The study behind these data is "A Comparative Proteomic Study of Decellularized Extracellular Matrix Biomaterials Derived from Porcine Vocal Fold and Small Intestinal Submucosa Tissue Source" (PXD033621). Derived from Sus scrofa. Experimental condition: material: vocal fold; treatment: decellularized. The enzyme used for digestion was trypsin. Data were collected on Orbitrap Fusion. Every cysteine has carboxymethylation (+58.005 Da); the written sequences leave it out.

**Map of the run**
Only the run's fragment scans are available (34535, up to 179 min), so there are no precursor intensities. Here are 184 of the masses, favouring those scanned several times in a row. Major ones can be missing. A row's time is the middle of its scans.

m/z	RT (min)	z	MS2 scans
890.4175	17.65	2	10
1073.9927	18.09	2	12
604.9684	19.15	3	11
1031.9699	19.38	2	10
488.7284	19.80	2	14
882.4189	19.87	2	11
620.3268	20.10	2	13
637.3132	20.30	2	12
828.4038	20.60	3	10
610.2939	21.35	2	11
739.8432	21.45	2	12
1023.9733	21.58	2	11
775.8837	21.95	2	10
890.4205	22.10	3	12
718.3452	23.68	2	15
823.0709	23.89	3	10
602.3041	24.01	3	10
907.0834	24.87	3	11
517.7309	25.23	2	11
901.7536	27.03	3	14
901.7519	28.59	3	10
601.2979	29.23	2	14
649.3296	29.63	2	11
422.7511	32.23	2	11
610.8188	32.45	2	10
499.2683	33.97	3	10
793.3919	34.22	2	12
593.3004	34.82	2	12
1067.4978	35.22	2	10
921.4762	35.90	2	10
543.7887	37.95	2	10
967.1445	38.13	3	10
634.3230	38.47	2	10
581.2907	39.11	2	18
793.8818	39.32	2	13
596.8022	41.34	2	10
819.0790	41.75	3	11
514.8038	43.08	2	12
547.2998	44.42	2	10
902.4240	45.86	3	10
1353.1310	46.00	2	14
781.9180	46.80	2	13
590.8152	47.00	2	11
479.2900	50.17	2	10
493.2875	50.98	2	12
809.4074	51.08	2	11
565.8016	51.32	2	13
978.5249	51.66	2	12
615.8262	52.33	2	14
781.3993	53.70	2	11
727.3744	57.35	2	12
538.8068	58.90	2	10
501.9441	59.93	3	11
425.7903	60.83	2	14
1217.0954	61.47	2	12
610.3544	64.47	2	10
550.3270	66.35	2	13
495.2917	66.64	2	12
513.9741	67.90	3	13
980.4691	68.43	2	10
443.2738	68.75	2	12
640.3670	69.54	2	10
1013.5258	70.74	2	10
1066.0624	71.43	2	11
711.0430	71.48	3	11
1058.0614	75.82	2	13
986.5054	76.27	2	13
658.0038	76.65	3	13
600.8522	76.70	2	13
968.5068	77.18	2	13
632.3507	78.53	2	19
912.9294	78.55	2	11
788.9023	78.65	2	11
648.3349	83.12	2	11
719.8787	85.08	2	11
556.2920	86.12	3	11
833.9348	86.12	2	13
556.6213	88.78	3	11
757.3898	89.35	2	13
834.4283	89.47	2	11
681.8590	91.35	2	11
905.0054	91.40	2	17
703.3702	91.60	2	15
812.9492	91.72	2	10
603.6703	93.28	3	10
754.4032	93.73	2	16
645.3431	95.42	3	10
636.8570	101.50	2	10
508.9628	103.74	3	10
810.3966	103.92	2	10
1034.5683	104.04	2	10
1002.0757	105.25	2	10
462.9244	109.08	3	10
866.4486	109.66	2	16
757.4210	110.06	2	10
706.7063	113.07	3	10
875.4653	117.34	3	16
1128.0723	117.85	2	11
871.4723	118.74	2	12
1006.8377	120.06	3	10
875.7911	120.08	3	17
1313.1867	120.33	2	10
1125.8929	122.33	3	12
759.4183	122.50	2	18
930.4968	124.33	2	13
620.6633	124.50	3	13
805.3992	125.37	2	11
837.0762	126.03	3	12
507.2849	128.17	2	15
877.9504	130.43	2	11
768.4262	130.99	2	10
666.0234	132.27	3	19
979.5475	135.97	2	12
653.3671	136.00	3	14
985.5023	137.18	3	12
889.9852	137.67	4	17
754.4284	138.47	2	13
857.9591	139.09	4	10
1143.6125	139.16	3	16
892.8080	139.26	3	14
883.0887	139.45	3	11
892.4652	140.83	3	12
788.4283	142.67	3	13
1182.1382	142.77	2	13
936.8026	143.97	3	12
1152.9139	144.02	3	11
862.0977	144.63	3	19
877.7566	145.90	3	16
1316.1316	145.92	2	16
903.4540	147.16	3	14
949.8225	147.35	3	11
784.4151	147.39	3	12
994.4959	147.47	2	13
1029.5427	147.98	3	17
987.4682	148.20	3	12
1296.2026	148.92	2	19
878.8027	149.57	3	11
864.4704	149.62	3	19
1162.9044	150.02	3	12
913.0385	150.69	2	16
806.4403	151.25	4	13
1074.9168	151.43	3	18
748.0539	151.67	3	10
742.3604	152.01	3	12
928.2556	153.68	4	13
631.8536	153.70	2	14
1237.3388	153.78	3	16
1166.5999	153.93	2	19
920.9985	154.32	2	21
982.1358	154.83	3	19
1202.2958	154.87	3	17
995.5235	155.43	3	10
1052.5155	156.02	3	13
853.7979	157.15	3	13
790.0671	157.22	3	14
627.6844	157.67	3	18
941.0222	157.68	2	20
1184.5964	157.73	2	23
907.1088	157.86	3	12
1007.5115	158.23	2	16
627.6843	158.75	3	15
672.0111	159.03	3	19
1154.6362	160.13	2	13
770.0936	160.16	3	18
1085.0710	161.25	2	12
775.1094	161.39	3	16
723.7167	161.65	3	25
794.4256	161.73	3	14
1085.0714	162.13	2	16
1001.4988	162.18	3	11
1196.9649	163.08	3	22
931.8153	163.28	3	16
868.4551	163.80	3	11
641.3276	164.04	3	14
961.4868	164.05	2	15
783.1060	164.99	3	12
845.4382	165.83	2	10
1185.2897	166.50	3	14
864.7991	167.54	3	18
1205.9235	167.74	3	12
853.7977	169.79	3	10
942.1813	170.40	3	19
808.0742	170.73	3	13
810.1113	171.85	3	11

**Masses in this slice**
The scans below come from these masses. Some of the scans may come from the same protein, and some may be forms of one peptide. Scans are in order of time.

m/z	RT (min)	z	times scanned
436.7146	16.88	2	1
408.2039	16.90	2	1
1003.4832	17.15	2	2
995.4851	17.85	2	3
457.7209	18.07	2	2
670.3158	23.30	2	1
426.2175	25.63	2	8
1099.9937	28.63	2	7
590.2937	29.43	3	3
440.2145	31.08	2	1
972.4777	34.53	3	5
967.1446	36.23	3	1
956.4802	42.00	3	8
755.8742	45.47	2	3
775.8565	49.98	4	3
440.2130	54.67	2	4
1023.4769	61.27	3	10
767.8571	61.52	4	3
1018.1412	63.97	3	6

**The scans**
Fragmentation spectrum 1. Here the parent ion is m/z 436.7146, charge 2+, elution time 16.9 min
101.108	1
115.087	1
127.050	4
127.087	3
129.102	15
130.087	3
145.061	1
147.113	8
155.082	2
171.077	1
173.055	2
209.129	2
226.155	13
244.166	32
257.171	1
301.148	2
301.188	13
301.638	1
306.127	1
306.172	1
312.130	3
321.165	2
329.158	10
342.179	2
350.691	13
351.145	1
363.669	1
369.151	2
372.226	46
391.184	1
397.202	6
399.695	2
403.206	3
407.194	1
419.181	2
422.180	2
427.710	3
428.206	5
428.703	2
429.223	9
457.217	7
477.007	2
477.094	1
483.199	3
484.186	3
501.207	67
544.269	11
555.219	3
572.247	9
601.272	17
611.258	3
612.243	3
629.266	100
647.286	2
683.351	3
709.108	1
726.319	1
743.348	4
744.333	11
Best match: GDRGDAGPK (99%)
Fragment ions:
- 101.108: immonium K
- 127.087: internal-GP-CO
- 129.102: y1-H2O
- 130.087: y1-NH3
- 145.061: a2
- 147.113: y1
- 155.082: internal-GP
- 173.055: b2
- 226.155: y2-H2O
- 244.166: y2
- 301.188: y3
- 312.130: b3-NH3
- 329.158: b3
- 342.179: y7-NH3^2
- 350.691: y7^2
- 369.151: b4-NH3
- 372.226: y4
- 399.695: y8-NH3^2
- 427.710: p-H2O^2
- 428.206: p-NH3^2
- 483.199: b5-H2O
- 501.207: b5
- 544.269: y6
- 555.219: b6-NH3
- 572.247: b6
- 601.272: a7
- 611.258: b7-H2O
- 612.243: b7-NH3
- 629.266: b7
- 683.351: y7-NH3
- 726.319: b8

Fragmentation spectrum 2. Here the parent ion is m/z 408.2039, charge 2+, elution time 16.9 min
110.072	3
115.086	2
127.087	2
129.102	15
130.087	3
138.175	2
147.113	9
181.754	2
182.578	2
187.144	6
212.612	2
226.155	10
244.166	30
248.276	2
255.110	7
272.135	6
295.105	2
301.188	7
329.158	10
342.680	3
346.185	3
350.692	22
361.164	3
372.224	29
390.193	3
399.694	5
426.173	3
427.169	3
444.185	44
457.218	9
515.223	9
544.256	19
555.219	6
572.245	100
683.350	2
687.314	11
Relative to scan 1, the neutral mass is about 57.02 Da lighter. The peaks in common include that scan's y1, y2, y3, y4 and y7^2. Shifted by that mass: scan 1's b3 to 272.135 (b2 here), b5 to 444.185 (b4 here), b6 to 515.223 (b5 here), b7 to 572.245 (b6 here).
Best match: DRGDAGPK (99%)
Fragment ions:
- 129.102: y1-H2O
- 130.087: y1-NH3
- 147.113: y1
- 226.155: y2-H2O
- 244.166: y2
- 255.110: b2-NH3
- 272.135: b2
- 301.188: y3
- 329.158: b3
- 350.692: y7^2
- 372.224: y4
- 399.694: p-NH3^2
- 426.173: b4-H2O
- 444.185: b4
- 515.223: b5
- 555.219: b6-NH3
- 572.245: b6
- 683.350: y7-NH3

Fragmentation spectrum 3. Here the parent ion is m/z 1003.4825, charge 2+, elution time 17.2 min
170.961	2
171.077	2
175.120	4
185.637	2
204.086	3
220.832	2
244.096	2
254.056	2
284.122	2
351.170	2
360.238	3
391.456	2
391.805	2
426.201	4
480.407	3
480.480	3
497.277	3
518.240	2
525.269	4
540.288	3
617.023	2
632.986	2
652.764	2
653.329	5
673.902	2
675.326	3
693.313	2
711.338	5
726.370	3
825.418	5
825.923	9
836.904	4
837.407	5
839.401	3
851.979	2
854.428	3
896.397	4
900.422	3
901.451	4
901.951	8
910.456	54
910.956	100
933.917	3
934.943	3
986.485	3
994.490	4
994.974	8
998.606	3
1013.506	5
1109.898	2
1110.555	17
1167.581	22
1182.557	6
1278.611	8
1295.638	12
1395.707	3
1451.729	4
Best match: GEP(ox)GPTGVQGPP(ox)GPAGEEGKR (35%); alternatively another sequence or form (65%)
Fragment ions:
- 171.077: internal-P(ox)G
- 175.120: y1
- 360.238: y3
- 426.201: internal-P(ox)GPTG
- 525.269: internal-P(ox)GPTGV
- 693.313: b8-H2O
- 711.338: b8
- 726.370: y15^2
- 825.418: y17^2
- 825.923: y17^2 M+1
- 839.401: b9
- 901.451: y19-H2O^2
- 901.951: y19-NH3^2
- 910.456: y19^2
- 910.956: y19^2 M+1
- 994.490: p-H2O^2
- 994.974: p-NH3^2
- 1013.506: y10
- 1110.555: y11
- 1167.581: y12
- 1278.611: y13-NH3
- 1295.638: y13
- 1451.729: y15

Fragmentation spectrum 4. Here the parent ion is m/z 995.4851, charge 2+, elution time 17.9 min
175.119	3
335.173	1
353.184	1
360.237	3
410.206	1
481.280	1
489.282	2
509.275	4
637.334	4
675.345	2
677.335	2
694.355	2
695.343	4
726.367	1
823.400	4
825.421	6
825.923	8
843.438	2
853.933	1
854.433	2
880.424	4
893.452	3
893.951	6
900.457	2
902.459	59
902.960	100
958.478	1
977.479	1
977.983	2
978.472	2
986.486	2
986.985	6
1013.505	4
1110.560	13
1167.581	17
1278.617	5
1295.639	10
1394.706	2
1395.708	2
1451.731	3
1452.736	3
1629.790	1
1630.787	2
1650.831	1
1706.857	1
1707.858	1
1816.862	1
Best match: GEPGPTGVQGPP(ox)GPAGEEGKR (90%)
Fragment ions:
- 175.119: y1
- 353.184: internal-PGPT
- 360.237: y3
- 410.206: internal-PGPTG
- 489.282: y4
- 509.275: internal-PGPTGV
- 675.345: y6
- 677.335: b8-H2O
- 695.343: b8
- 726.367: y15^2
- 823.400: b9
- 825.421: y17^2
- 825.923: y17^2 M+1
- 843.438: y8
- 853.933: y18^2
- 854.433: y18^2 M+1
- 880.424: b10
- 893.452: y19-H2O^2
- 893.951: y19-NH3^2
- 900.457: y9
- 902.459: y19^2
- 902.960: y19^2 M+1
- 977.479: b11
- 986.486: p-H2O^2
- 986.985: p-NH3^2
- 1013.505: y10
- 1110.560: y11
- 1167.581: y12
- 1278.617: y13-NH3
- 1295.639: y13
- 1394.706: y14
- 1395.708: y14 M+1
- 1451.731: y15
- 1452.736: y15 M+1
- 1706.857: y18
- 1707.858: y18 M+1

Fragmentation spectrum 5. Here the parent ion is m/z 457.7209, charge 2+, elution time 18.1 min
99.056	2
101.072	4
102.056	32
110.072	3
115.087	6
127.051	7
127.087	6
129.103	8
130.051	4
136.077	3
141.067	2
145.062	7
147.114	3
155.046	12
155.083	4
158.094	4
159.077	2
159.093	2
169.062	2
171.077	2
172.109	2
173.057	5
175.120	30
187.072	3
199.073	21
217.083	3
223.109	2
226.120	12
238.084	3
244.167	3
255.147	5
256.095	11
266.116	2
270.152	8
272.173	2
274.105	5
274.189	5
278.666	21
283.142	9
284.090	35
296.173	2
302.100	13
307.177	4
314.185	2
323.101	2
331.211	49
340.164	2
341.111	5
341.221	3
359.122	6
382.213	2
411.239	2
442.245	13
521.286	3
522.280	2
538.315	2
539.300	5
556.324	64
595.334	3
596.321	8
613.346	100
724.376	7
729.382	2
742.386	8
Best match: (fo)-GSEGPQGVR (85%); alternatively another sequence or form (15%)
Fragment ions:
- 101.072: immonium Q
- 102.056: immonium E
- 127.087: internal-GP-CO
- 145.062: a2
- 155.046: b2-H2O
- 155.083: internal-GP
- 158.094: y1-NH3
- 159.077: internal-EG-CO
- 169.062: internal-EG-H2O
- 173.057: b2
- 175.120: y1
- 187.072: internal-EG
- 199.073: internal-SE-H2O
- 217.083: internal-SE
- 226.120: internal-PQ
- 270.152: y5-NH3^2
- 274.105: a3
- 274.189: y2
- 278.666: y5^2
- 283.142: internal-GPQ
- 284.090: b3-H2O
- 302.100: b3
- 307.177: y6^2
- 314.185: y3-NH3
- 331.211: y3
- 340.164: internal-GPQG
- 341.111: b4-H2O
- 359.122: b4
- 382.213: internal-PQGV
- 442.245: y4-NH3
- 539.300: y5-NH3
- 556.324: y5
- 596.321: y6-NH3
- 613.346: y6
- 724.376: y7-H2O
- 742.386: y7

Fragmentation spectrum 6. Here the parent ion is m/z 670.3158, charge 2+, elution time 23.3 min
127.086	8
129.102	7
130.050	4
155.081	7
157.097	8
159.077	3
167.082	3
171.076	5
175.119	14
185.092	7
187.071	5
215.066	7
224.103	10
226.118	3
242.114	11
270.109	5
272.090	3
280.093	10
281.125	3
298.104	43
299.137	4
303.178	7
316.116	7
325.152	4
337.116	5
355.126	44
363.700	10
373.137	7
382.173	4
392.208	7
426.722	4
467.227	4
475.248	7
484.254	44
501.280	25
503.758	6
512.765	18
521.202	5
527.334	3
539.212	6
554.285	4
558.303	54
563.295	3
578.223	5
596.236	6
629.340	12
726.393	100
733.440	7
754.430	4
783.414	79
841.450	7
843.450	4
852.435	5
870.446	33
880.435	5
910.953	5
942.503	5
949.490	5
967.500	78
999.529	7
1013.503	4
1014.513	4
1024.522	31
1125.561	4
Best match: (fo)-GETGPSGPAGPTGAR (85%); alternatively another sequence or form (15%)
Fragment ions:
- 127.086: internal-GP-CO
- 155.081: internal-GP
- 157.097: internal-PS-CO
- 159.077: internal-TG
- 167.082: internal-PS-H2O
- 175.119: y1
- 185.092: internal-PS
- 187.071: a2
- 215.066: b2
- 224.103: internal-GPS-H2O
- 226.118: internal-GPA
- 242.114: internal-GPS
- 298.104: b3-H2O
- 299.137: internal-GPSG
- 303.178: y3
- 316.116: b3
- 355.126: b4-H2O
- 363.700: y8^2
- 373.137: b4
- 392.208: y9^2
- 426.722: y10-H2O^2
- 467.227: internal-PSGPAG
- 475.248: y11-H2O^2
- 484.254: y11^2
- 501.280: y5
- 503.758: y12-H2O^2
- 512.765: y12^2
- 539.212: b6-H2O
- 554.285: y13-H2O^2
- 558.303: y6
- 596.236: b7-H2O
- 629.340: y7
- 726.393: y8
- 783.414: y9
- 852.435: y10-H2O
- 870.446: y10
- 949.490: y11-H2O
- 967.500: y11
- 1024.522: y12
- 1125.561: y13

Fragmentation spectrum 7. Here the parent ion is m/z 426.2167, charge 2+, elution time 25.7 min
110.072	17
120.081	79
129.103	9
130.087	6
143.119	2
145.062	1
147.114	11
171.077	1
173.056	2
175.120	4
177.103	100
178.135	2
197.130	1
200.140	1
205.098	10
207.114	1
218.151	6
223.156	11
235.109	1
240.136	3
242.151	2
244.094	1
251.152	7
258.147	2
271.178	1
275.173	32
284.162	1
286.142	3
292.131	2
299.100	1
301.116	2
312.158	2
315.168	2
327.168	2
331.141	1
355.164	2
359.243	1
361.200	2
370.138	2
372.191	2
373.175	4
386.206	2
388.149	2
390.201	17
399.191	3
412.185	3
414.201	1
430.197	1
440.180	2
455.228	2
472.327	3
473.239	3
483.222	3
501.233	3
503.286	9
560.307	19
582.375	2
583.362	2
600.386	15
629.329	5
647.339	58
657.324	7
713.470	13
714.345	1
Best match: GFSGLDGAK (99%)
Fragment ions:
- 120.081: immonium F
- 129.103: y1-H2O
- 130.087: y1-NH3
- 145.062: internal-SG
- 147.114: y1
- 173.056: internal-DG
- 177.103: a2
- 200.140: y2-H2O
- 205.098: b2
- 207.114: internal-FS-CO
- 218.151: y2
- 235.109: internal-FS
- 244.094: internal-DGA
- 258.147: y3-NH3
- 275.173: y3
- 286.142: internal-GLD
- 292.131: b3
- 315.168: y7-H2O^2
- 331.141: b4-H2O
- 372.191: y4-H2O
- 373.175: y4-NH3
- 390.201: y4
- 503.286: y5
- 560.307: y6
- 629.329: y7-H2O
- 647.339: y7

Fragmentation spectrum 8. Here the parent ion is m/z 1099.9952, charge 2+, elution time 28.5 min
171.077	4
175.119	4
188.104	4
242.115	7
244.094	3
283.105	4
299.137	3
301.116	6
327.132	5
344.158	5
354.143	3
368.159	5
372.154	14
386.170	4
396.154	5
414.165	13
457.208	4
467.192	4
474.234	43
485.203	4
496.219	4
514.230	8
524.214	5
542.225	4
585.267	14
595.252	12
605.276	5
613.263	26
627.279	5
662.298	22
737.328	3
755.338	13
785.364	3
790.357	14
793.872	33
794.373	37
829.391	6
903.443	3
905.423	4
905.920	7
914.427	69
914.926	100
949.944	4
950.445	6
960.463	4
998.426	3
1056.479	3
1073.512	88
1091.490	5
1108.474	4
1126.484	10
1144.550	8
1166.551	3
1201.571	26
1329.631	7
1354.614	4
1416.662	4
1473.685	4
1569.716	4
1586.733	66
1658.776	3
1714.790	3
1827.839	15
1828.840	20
Best match: GDAGAP(ox)GAP(ox)GSQGAP(ox)GLQGMP(ox)GER (75%); alternatively another sequence or form (25%)
Fragment ions:
- 171.077: internal-P(ox)G
- 175.119: y1
- 242.115: internal-GAP(ox)
- 244.094: b3
- 283.105: b4-H2O
- 299.137: internal-GAP(ox)G
- 301.116: b4
- 344.158: y3-NH3
- 354.143: b5-H2O
- 372.154: b5
- 386.170: internal-P(ox)GSQ
- 457.208: y4-NH3
- 467.192: b6-H2O
- 474.234: y4
- 485.203: b6
- 514.230: a7
- 524.214: b7-H2O
- 542.225: b7
- 585.267: a8
- 595.252: b8-H2O
- 605.276: y5
- 613.263: b8
- 662.298: y6
- 785.364: y16-NH3^2
- 790.357: y7
- 793.872: y16^2
- 794.373: y16^2 M+1
- 829.391: y17^2
- 903.443: y8
- 905.423: y19-H2O^2
- 905.920: y19-NH3^2
- 914.427: y19^2
- 914.926: y19^2 M+1
- 949.944: y20^2
- 950.445: y20^2 M+1
- 960.463: y9
- 998.426: b12
- 1056.479: y10-NH3
- 1073.512: y10
- 1091.490: p-NH3^2
- 1108.474: b14-H2O
- 1126.484: b14
- 1144.550: y11
- 1201.571: y12
- 1329.631: y13
- 1416.662: y14
- 1473.685: y15
- 1569.716: y16-NH3
- 1586.733: y16
- 1714.790: y18
- 1827.839: y19
- 1828.840: y19 M+1

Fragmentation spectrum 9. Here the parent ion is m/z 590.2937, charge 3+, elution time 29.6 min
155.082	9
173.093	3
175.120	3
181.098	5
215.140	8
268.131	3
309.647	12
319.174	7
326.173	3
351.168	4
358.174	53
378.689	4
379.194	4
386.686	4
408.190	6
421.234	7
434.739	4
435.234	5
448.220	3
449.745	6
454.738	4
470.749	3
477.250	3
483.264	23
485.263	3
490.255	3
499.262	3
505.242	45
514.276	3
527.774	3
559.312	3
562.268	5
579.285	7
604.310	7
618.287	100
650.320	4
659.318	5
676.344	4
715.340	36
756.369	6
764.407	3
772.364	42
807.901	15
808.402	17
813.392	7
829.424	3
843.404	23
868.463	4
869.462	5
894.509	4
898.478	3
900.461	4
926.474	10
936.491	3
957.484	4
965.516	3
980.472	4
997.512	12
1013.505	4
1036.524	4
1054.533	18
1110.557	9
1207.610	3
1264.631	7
Best match: not identified

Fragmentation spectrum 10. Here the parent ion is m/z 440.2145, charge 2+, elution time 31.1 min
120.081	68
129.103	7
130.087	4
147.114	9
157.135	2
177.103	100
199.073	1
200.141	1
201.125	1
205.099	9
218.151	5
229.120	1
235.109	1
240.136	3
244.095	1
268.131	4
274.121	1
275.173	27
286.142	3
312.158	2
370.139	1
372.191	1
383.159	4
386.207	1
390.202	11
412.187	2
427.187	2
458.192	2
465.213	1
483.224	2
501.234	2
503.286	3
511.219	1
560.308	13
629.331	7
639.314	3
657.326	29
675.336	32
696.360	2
Compared with scan 7, this peptide measures about 28.00 Da heavier. Shared peaks include that scan's b2, y1, y2, y3, y4, y5 and y6. Moved by the same mass: that scan's y7 to 675.336.
Best match: GFS(fo)GLDGAK (90%)
Fragment ions:
- 120.081: immonium F
- 129.103: y1-H2O
- 130.087: y1-NH3
- 147.114: y1
- 177.103: a2
- 200.141: y2-H2O
- 201.125: y2-NH3
- 205.099: b2
- 218.151: y2
- 229.120: internal-LD
- 244.095: internal-DGA
- 268.131: internal-S(fo)GL-H2O
- 275.173: y3
- 286.142: internal-S(fo)GL
- 372.191: y4-H2O
- 390.202: y4
- 503.286: y5
- 560.308: y6
- 657.326: y7-H2O
- 675.336: y7

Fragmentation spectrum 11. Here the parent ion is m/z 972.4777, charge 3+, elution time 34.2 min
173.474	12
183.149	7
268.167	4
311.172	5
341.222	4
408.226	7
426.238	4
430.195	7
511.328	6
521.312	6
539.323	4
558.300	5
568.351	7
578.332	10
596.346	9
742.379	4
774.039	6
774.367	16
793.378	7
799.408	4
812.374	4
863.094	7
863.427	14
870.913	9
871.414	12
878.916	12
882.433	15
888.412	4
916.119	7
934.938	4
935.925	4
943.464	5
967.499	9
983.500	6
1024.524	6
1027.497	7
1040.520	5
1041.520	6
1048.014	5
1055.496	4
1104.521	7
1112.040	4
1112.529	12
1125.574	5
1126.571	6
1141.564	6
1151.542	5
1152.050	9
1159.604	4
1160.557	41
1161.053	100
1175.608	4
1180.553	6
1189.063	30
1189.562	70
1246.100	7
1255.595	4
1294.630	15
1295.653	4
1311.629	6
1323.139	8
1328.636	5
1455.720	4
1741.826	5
Best match: GLTGPIGPP(ox)GP(ox)AGAP(ox)GDKGETGPSGP(ox)AGPTGAR (35%); alternatively another sequence or form (65%)
Fragment ions:
- 268.167: internal-GPI
- 311.172: b4-H2O
- 408.226: b5-H2O
- 426.238: b5
- 430.195: internal-DKGE
- 511.328: a6
- 521.312: b6-H2O
- 539.323: b6
- 558.300: y6
- 568.351: a7
- 578.332: b7-H2O
- 596.346: b7
- 742.379: y8
- 799.408: y9
- 870.913: y19^2
- 871.414: y19^2 M+1
- 878.916: b20-H2O^2
- 934.938: y21^2
- 983.500: y11
- 1040.520: y12
- 1041.520: y12 M+1
- 1055.496: y24^2
- 1141.564: y13
- 1151.542: y26-H2O^2
- 1152.050: y26-NH3^2
- 1160.557: y26^2
- 1161.053: y26^2 M+1
- 1175.608: b14
- 1180.553: y27-NH3^2
- 1189.063: y27^2
- 1189.562: y27^2 M+1
- 1455.720: y16

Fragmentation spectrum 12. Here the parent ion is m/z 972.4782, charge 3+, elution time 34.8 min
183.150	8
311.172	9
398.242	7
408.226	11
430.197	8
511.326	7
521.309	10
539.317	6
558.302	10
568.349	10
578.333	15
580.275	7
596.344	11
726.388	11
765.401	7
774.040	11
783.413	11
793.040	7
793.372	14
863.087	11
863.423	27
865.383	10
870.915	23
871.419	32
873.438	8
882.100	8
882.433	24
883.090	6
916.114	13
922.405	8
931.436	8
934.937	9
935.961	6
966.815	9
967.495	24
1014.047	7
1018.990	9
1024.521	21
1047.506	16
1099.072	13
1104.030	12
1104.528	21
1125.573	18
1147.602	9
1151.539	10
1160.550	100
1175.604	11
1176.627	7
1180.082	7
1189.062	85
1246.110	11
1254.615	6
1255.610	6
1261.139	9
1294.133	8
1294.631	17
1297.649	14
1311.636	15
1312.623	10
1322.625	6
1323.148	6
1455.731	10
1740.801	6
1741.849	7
Best match: GLTGPIGP(ox)P(ox)GP(ox)AGAP(ox)GDKGETGPSGPAGPTGAR (40%); alternatively another sequence or form (60%)
Fragment ions:
- 311.172: b4-H2O
- 408.226: b5-H2O
- 430.197: internal-DKGE
- 511.326: a6
- 521.309: b6-H2O
- 539.317: b6
- 558.302: y6
- 568.349: a7
- 578.333: b7-H2O
- 596.344: b7
- 726.388: y8
- 765.401: y9-H2O
- 783.413: y9
- 882.100: y30^3
- 882.433: y30^3 M+1
- 966.815: p-NH3^3
- 967.495: y11
- 1018.990: y23^2
- 1024.521: y12
- 1047.506: y24^2
- 1104.030: y25^2
- 1104.528: y25^2 M+1
- 1125.573: y13
- 1151.539: y26-H2O^2
- 1160.550: y26^2
- 1189.062: y27^2
- 1254.615: y14
- 1255.610: y14 M+1
- 1294.133: y29^2
- 1294.631: y29^2 M+1
- 1311.636: y15
- 1322.625: y30^2

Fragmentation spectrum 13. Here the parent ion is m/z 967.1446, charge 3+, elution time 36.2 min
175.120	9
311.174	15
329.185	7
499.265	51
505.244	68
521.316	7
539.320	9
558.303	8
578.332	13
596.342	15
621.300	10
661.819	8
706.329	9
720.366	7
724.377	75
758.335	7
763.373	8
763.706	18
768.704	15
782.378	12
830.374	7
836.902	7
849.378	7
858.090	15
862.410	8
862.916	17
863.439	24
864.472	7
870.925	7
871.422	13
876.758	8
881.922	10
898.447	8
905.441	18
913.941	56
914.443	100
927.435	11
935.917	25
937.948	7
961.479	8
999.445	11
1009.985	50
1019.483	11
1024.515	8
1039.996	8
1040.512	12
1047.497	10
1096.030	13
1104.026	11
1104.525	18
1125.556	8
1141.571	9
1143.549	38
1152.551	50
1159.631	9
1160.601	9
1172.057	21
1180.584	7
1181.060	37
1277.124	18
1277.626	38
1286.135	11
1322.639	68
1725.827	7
Best match: GLTGPIGPP(ox)GP(ox)AGAP(ox)GDKGETGPSGPAGPTGAR (25%); alternatively GLTGPIGP(ox)P(ox)GPAGAP(ox)GDKGETGPSGPAGPTGAR (5%); alternatively another sequence or form (70%)
Fragment ions, taking the likeliest candidate:
- 175.120: y1
- 311.174: b4-H2O
- 329.185: b4
- 521.316: b6-H2O
- 539.320: b6
- 558.303: y6
- 578.332: b7-H2O
- 596.342: b7
- 720.366: y16^2
- 862.916: y19^2
- 876.758: y30^3
- 898.447: y20^2
- 961.479: p-NH3^3
- 1009.985: y23-H2O^2
- 1024.515: y12
- 1047.497: y24^2
- 1104.026: y25^2
- 1104.525: y25^2 M+1
- 1125.556: y13
- 1143.549: y26-H2O^2
- 1152.551: y26^2
- 1172.057: y27-H2O^2
- 1181.060: y27^2
- 1277.124: y29-H2O^2
- 1277.626: y29-NH3^2
- 1286.135: y29^2

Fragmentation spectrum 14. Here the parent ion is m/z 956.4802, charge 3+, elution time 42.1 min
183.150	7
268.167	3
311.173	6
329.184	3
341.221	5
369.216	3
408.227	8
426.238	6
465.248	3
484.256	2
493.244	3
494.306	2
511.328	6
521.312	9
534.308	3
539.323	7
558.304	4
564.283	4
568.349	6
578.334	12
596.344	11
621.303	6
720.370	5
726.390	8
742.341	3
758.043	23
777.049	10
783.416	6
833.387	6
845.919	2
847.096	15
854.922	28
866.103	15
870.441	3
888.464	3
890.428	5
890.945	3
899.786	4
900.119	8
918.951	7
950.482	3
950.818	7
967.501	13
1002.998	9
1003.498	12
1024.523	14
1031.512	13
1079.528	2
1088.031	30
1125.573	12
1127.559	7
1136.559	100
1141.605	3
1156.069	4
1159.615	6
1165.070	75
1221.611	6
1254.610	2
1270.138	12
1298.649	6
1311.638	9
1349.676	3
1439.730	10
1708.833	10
Relative to scan 6, this peptide measures about 1527.80 Da heavier. Recurring here: that scan's y6, y8, y9, y10, y11, y11^2, y12 and y13.
Best match: GLTGPIGPP(ox)GPAGAPGDKGETGPSGPAGPTGAR (90%)
Fragment ions:
- 268.167: internal-GPI
- 311.173: b4-H2O
- 329.184: b4
- 369.216: internal-LTGP
- 408.227: b5-H2O
- 426.238: b5
- 484.256: y11^2
- 493.244: internal-PP(ox)GPAG
- 511.328: a6
- 521.312: b6-H2O
- 539.323: b6
- 558.304: y6
- 568.349: a7
- 578.334: b7-H2O
- 596.344: b7
- 720.370: y16^2
- 726.390: y8
- 783.416: y9
- 845.919: y19-H2O^2
- 854.922: y19^2
- 866.103: y30^3
- 870.441: y10
- 899.786: y31^3
- 900.119: y31^3 M+1
- 918.951: y21^2
- 950.482: p-H2O^3
- 950.818: p-NH3^3
- 967.501: y11
- 1002.998: y23^2
- 1003.498: y23^2 M+1
- 1024.523: y12
- 1031.512: y24^2
- 1079.528: y25-NH3^2
- 1088.031: y25^2
- 1125.573: y13
- 1127.559: y26-H2O^2
- 1136.559: y26^2
- 1141.605: b14-H2O
- 1156.069: y27-H2O^2
- 1159.615: b14
- 1165.070: y27^2
- 1221.611: y28^2
- 1254.610: y14
- 1270.138: y29^2
- 1298.649: y30^2
- 1311.638: y15
- 1439.730: y16
- 1708.833: y19

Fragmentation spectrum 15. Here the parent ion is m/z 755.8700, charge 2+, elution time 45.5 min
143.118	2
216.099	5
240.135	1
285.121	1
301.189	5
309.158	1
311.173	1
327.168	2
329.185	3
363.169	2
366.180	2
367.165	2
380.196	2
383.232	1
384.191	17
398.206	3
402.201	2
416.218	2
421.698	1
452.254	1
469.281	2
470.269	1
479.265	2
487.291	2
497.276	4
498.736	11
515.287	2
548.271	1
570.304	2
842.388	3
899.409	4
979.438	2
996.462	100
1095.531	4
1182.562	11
Best match: none found

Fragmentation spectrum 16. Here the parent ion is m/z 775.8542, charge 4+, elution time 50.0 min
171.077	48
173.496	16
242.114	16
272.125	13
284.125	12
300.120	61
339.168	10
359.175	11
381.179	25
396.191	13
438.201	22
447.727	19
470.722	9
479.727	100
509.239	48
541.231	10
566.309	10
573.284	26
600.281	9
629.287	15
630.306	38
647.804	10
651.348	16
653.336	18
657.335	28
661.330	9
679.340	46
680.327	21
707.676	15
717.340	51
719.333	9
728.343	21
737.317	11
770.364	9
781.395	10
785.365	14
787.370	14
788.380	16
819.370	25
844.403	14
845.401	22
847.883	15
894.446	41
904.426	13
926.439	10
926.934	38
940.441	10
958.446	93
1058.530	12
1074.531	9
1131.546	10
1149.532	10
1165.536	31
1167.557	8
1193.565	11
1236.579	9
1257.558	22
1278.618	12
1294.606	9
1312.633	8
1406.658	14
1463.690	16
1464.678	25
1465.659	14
Best match: GLP(ox)GPP(ox)GAP(ox)GPQGFQGPPGEP(ox)GEP(ox)GASGP(ox)MGPR (30%); alternatively another sequence or form (70%)
Fragment ions:
- 171.077: internal-P(ox)G
- 242.114: internal-P(ox)GA
- 284.125: internal-PGE
- 300.120: internal-GEP(ox)
- 339.168: internal-PP(ox)GA
- 359.175: y7^2
- 381.179: internal-P(ox)GPP(ox)
- 396.191: internal-P(ox)GPQ
- 438.201: internal-P(ox)GPP(ox)G
- 470.722: y10-H2O^2
- 479.727: y10^2
- 509.239: internal-P(ox)GPP(ox)GA
- 541.231: internal-P(ox)GEP(ox)GA
- 573.284: y5
- 600.281: internal-P(ox)GPQGF
- 629.287: y13^2
- 630.306: y6
- 651.348: a8
- 661.330: b8-H2O
- 679.340: b8
- 717.340: y7
- 770.364: y8-H2O
- 788.380: y8
- 819.370: y17^2
- 845.401: y9
- 847.883: y18^2
- 940.441: y10-H2O
- 958.446: y10
- 1074.531: b12
- 1131.546: b13
- 1257.558: y13
- 1278.618: b14
- 1406.658: b15
- 1463.690: b16
- 1465.659: y31^2

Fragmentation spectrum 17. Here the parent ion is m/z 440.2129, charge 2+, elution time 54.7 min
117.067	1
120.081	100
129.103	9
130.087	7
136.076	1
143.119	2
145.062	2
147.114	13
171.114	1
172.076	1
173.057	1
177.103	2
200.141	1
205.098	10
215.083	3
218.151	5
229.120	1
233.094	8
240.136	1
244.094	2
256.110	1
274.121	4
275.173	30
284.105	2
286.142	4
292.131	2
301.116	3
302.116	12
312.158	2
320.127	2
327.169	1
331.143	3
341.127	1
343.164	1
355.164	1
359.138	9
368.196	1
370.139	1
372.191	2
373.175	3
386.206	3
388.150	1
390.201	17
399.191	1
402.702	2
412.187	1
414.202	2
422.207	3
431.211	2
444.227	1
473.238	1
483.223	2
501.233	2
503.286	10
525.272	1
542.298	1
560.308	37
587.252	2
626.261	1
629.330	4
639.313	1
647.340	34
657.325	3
Same precursor as scan 10, but 24 min later. A modification may sit on another residue here, which would move the fragments between the two sites. Shared peaks include scan 10's y1, y2, y3, y4, y5 and y6.
Best match: (fo)-GFSGLDGAK (85%); alternatively another sequence or form (15%)
Fragment ions:
- 117.067: internal-SG-CO
- 120.081: immonium F
- 129.103: y1-H2O
- 130.087: y1-NH3
- 143.119: internal-GL-CO
- 145.062: internal-SG
- 147.114: y1
- 171.114: internal-GL
- 173.057: internal-DG
- 200.141: y2-H2O
- 205.098: a2
- 215.083: b2-H2O
- 218.151: y2
- 229.120: internal-LD
- 233.094: b2
- 244.094: internal-DGA
- 275.173: y3
- 286.142: internal-GLD
- 292.131: a3
- 302.116: b3-H2O
- 320.127: b3
- 343.164: internal-GLDG
- 359.138: b4-H2O
- 372.191: y4-H2O
- 373.175: y4-NH3
- 390.201: y4
- 431.211: p-H2O^2
- 503.286: y5
- 542.298: y6-H2O
- 560.308: y6
- 587.252: b6-H2O
- 629.330: y7-H2O
- 647.340: y7

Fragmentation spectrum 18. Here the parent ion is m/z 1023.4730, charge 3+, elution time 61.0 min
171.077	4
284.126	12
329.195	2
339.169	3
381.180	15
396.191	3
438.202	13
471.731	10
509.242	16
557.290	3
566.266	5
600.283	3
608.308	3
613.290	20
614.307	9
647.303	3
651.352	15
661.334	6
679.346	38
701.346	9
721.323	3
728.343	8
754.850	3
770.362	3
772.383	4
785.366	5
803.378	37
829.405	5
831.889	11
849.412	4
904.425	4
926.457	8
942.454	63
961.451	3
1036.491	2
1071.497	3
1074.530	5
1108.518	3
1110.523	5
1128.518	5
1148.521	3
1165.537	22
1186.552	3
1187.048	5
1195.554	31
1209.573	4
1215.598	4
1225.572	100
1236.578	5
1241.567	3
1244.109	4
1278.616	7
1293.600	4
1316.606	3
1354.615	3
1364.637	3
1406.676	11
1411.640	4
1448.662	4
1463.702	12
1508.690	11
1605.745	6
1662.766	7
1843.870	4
Best match: GLP(ox)GPP(ox)GAP(ox)GPQGFQGPPGEPGEP(ox)GASGPMGPR (65%); alternatively another sequence or form (35%)
Fragment ions:
- 171.077: internal-P(ox)G
- 284.126: internal-PGE
- 329.195: y3
- 339.169: internal-PP(ox)GA
- 381.180: internal-P(ox)GPP(ox)
- 396.191: internal-P(ox)GPQ
- 438.202: internal-P(ox)GPP(ox)G
- 471.731: y10^2
- 509.242: internal-P(ox)GPP(ox)GA
- 557.290: y5
- 600.283: internal-P(ox)GPQGF
- 608.308: b7
- 613.290: y13^2
- 614.307: y6
- 651.352: a8
- 661.334: b8-H2O
- 679.346: b8
- 701.346: y7
- 754.850: y16^2
- 772.383: y8
- 803.378: y17^2
- 829.405: y9
- 831.889: y18^2
- 849.412: b10
- 942.454: y10
- 1071.497: y11
- 1074.530: b12
- 1110.523: y23^2
- 1128.518: y12
- 1186.552: y25-H2O^2
- 1187.048: y25-NH3^2
- 1195.554: y25^2
- 1225.572: y13
- 1278.616: b14
- 1354.615: y14
- 1364.637: y29^2
- 1406.676: b15
- 1411.640: y15
- 1463.702: b16
- 1508.690: y16
- 1605.745: y17
- 1662.766: y18
- 1843.870: b20

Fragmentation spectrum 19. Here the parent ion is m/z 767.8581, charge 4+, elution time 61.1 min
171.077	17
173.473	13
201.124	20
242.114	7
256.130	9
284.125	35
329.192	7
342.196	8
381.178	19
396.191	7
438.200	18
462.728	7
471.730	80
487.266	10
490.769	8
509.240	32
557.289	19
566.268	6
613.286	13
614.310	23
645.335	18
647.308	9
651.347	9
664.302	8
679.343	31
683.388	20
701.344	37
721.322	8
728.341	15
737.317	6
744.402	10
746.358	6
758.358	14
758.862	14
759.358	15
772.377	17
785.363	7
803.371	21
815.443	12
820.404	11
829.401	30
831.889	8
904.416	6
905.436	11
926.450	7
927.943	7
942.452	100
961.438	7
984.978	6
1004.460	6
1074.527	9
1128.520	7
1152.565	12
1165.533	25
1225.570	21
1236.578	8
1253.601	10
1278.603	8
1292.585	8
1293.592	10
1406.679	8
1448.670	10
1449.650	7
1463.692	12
Best match: GLP(ox)GPP(ox)GAP(ox)GPQGFQGPPGEPGEP(ox)GASGPMGPR (35%); alternatively another sequence or form (65%)
Fragment ions:
- 171.077: internal-P(ox)G
- 242.114: internal-P(ox)GA
- 284.125: internal-PGE
- 329.192: y3
- 381.178: internal-P(ox)GPP(ox)
- 396.191: internal-P(ox)GPQ
- 438.200: internal-P(ox)GPP(ox)G
- 462.728: y10-H2O^2
- 471.730: y10^2
- 509.240: internal-P(ox)GPP(ox)GA
- 557.289: y5
- 613.286: y13^2
- 614.310: y6
- 651.347: a8
- 679.343: b8
- 701.344: y7
- 772.377: y8
- 803.371: y17^2
- 829.401: y9
- 831.889: y18^2
- 942.452: y10
- 1074.527: b12
- 1128.520: y12
- 1225.570: y13
- 1278.603: b14
- 1406.679: b15
- 1449.650: y31^2
- 1463.692: b16

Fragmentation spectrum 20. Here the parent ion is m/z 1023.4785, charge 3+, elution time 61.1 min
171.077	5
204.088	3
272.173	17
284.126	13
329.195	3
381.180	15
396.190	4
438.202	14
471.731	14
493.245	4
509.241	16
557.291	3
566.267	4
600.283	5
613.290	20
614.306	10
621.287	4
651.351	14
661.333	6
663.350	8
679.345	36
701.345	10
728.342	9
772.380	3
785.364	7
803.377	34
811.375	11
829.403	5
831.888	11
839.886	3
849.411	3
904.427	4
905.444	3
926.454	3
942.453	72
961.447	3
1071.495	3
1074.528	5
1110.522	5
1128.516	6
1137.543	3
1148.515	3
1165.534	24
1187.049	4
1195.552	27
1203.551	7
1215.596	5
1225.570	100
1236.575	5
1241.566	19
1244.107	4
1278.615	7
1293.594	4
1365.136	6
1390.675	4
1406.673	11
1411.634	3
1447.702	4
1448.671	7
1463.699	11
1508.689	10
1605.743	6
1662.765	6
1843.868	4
Best match: GLP(ox)GPP(ox)GAP(ox)GPQGFQGPPGEPGEP(ox)GASGPMGPR (65%); alternatively another sequence or form (35%)
Fragment ions:
- 171.077: internal-P(ox)G
- 272.173: y2
- 284.126: internal-PGE
- 329.195: y3
- 381.180: internal-P(ox)GPP(ox)
- 396.190: internal-P(ox)GPQ
- 438.202: internal-P(ox)GPP(ox)G
- 471.731: y10^2
- 509.241: internal-P(ox)GPP(ox)GA
- 557.291: y5
- 600.283: internal-P(ox)GPQGF
- 613.290: y13^2
- 614.306: y6
- 651.351: a8
- 661.333: b8-H2O
- 679.345: b8
- 701.345: y7
- 772.380: y8
- 803.377: y17^2
- 829.403: y9
- 831.888: y18^2
- 849.411: b10
- 942.453: y10
- 1071.495: y11
- 1074.528: b12
- 1110.522: y23^2
- 1128.516: y12
- 1187.049: y25-NH3^2
- 1195.552: y25^2
- 1225.570: y13
- 1278.615: b14
- 1406.673: b15
- 1411.634: y15
- 1463.699: b16
- 1508.689: y16
- 1605.743: y17
- 1662.765: y18
- 1843.868: b20

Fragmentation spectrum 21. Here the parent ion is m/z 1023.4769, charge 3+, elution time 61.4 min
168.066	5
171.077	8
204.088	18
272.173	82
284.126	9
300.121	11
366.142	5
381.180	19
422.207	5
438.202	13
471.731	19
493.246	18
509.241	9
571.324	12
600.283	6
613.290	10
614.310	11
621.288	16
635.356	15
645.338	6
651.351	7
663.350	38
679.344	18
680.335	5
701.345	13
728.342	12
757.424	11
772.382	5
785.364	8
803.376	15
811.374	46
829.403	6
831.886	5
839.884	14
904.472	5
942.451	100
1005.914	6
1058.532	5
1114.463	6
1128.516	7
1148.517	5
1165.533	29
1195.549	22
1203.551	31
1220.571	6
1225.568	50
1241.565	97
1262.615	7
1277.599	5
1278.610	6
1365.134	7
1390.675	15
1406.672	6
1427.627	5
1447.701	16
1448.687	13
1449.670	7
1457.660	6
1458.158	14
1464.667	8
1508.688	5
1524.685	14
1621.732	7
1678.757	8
Best match: GLP(ox)GPPGAP(ox)GPQGFQGPPGEP(ox)GEP(ox)GASGPMGPR (30%); alternatively GLPGPP(ox)GAP(ox)GPQGFQGPPGEP(ox)GEP(ox)GASGPMGPR (30%); alternatively another sequence or form (40%)
Fragment ions, taking the likeliest candidate:
- 171.077: internal-P(ox)G
- 272.173: y2
- 284.126: internal-PGE
- 300.121: internal-GEP(ox)
- 381.180: internal-PPGE
- 422.207: internal-P(ox)GPPG
- 471.731: y10^2
- 493.246: internal-P(ox)GPPGA
- 600.283: internal-P(ox)GPQGF
- 614.310: y6
- 621.288: y13^2
- 635.356: a8
- 645.338: b8-H2O
- 663.350: b8
- 701.345: y7
- 772.382: y8
- 811.374: y17^2
- 829.403: y9
- 839.884: y18^2
- 942.451: y10
- 1058.532: b12
- 1128.516: y12
- 1203.551: y25^2
- 1241.565: y13
- 1262.615: b14
- 1390.675: b15
- 1427.627: y15
- 1447.701: b16
- 1449.670: y31^2
- 1524.685: y16
- 1621.732: y17
- 1678.757: y18

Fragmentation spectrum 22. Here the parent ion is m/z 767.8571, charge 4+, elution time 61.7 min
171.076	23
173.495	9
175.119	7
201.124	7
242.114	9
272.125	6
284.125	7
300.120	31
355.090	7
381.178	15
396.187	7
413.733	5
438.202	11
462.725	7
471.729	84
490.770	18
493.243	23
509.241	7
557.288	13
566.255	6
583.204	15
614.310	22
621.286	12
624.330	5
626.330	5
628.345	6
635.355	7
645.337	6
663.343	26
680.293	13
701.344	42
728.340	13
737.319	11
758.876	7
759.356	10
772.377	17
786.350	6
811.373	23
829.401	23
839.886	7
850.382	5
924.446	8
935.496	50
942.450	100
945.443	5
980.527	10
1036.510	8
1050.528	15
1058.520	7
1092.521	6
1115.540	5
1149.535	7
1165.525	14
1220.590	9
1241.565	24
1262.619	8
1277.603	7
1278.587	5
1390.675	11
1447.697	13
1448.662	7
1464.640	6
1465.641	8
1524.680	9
Best match: GLP(ox)GPPGAP(ox)GPQGFQGPPGEP(ox)GEP(ox)GASGPMGPR (15%); alternatively GLPGPP(ox)GAP(ox)GPQGFQGPPGEP(ox)GEP(ox)GASGPMGPR (15%); alternatively another sequence or form (70%)
Fragment ions, taking the likeliest candidate:
- 171.076: internal-P(ox)G
- 175.119: y1
- 242.114: internal-GAP(ox)
- 284.125: internal-PGE
- 300.120: internal-GEP(ox)
- 381.178: internal-PPGE
- 396.187: internal-P(ox)GPQ
- 462.725: y10-H2O^2
- 471.729: y10^2
- 493.243: internal-P(ox)GPPGA
- 557.288: y5
- 614.310: y6
- 621.286: y13^2
- 635.355: a8
- 645.337: b8-H2O
- 663.343: b8
- 701.344: y7
- 772.377: y8
- 811.373: y17^2
- 829.401: y9
- 839.886: y18^2
- 924.446: y10-H2O
- 942.450: y10
- 1058.520: b12
- 1115.540: b13
- 1241.565: y13
- 1262.619: b14
- 1390.675: b15
- 1447.697: b16
- 1524.680: y16

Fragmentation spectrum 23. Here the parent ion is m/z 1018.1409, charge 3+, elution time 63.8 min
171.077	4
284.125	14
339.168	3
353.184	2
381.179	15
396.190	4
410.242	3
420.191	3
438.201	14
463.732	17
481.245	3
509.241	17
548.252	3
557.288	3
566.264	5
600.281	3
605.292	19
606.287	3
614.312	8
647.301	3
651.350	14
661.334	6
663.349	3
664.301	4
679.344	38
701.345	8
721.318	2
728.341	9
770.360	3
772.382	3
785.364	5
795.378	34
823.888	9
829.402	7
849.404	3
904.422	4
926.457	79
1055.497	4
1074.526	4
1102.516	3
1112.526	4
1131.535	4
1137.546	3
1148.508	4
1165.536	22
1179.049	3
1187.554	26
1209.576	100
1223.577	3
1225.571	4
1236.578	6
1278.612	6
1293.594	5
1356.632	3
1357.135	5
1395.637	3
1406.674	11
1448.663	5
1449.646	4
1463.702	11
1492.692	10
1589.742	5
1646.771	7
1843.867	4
Best match: GLP(ox)GPP(ox)GAP(ox)GPQGFQGPPGEPGEPGASGPMGPR (65%); alternatively another sequence or form (35%)
Fragment ions:
- 171.077: internal-P(ox)G
- 284.125: internal-PGE
- 339.168: internal-PP(ox)GA
- 381.179: internal-P(ox)GPP(ox)
- 396.190: internal-P(ox)GPQ
- 438.201: internal-P(ox)GPP(ox)G
- 463.732: y10^2
- 509.241: internal-P(ox)GPP(ox)GA
- 548.252: y12-NH3^2
- 557.288: y5
- 600.281: internal-P(ox)GPQGF
- 605.292: y13^2
- 614.312: y6
- 651.350: a8
- 661.334: b8-H2O
- 679.344: b8
- 701.345: y7
- 772.382: y8
- 795.378: y17^2
- 823.888: y18^2
- 829.402: y9
- 926.457: y10
- 1055.497: y11
- 1074.526: b12
- 1102.516: y23^2
- 1112.526: y12
- 1179.049: y25-NH3^2
- 1187.554: y25^2
- 1209.576: y13
- 1278.612: b14
- 1356.632: y29^2
- 1357.135: y29^2 M+1
- 1395.637: y15
- 1406.674: b15
- 1463.702: b16
- 1492.692: y16
- 1589.742: y17
- 1646.771: y18
- 1843.867: b20

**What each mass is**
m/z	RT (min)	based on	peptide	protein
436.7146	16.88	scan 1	GDRGDAGPK	COL1A1
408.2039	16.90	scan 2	DRGDAGPK	COL1A1
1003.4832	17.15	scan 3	GEP(ox)GPTGVQGPP(ox)GPAGEEGKR (only a guess)	COL1A1, if the peptide is right
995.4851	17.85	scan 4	GEPGPTGVQGPP(ox)GPAGEEGKR	COL1A1
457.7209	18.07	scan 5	(fo)-GSEGPQGVR	COL1A1
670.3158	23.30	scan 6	(fo)-GETGPSGPAGPTGAR	COL1A1
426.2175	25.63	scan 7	GFSGLDGAK	COL1A1
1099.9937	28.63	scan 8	GDAGAP(ox)GAP(ox)GSQGAP(ox)GLQGMP(ox)GER (uncertain)	COL1A1, if the peptide is right
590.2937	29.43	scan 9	unlabelled	-
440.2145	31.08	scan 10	GFS(fo)GLDGAK	COL1A1
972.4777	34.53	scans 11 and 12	GLTGPIGP(ox)P(ox)GP(ox)AGAP(ox)GDKGETGPSGPAGPTGAR (only a guess)	COL1A1, if the peptide is right
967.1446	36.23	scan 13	GLTGPIGPP(ox)GP(ox)AGAP(ox)GDKGETGPSGPAGPTGAR (only a guess)	COL1A1, if the peptide is right
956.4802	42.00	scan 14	GLTGPIGPP(ox)GPAGAPGDKGETGPSGPAGPTGAR	COL1A1
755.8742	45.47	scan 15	unlabelled	-
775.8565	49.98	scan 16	GLP(ox)GPP(ox)GAP(ox)GPQGFQGPPGEP(ox)GEP(ox)GASGP(ox)MGPR (only a guess)	COL1A1, if the peptide is right
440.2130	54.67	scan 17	(fo)-GFSGLDGAK	COL1A1
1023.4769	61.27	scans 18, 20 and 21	GLP(ox)GPP(ox)GAP(ox)GPQGFQGPPGEPGEP(ox)GASGPMGPR (uncertain)	COL1A1, if the peptide is right
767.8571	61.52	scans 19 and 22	GLP(ox)GPP(ox)GAP(ox)GPQGFQGPPGEPGEP(ox)GASGPMGPR (only a guess)	COL1A1, if the peptide is right
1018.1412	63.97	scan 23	GLP(ox)GPP(ox)GAP(ox)GPQGFQGPPGEPGEPGASGPMGPR (uncertain)	COL1A1, if the peptide is right

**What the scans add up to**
- Scans 1, 2, 4, 5, 6, 7, 10, 14 and 17: 7 peptides of Collagen type I alpha 1 chain (COL1A1, A0A8D1NJM6). These scans cover residues 271-279, 364-372, 451-471, 745-753 and 766-798 of its 1486 residues. Scans 3, 8, 11, 12, 13, 16, 18, 19, 20, 21, 22 and 23 may belong here too.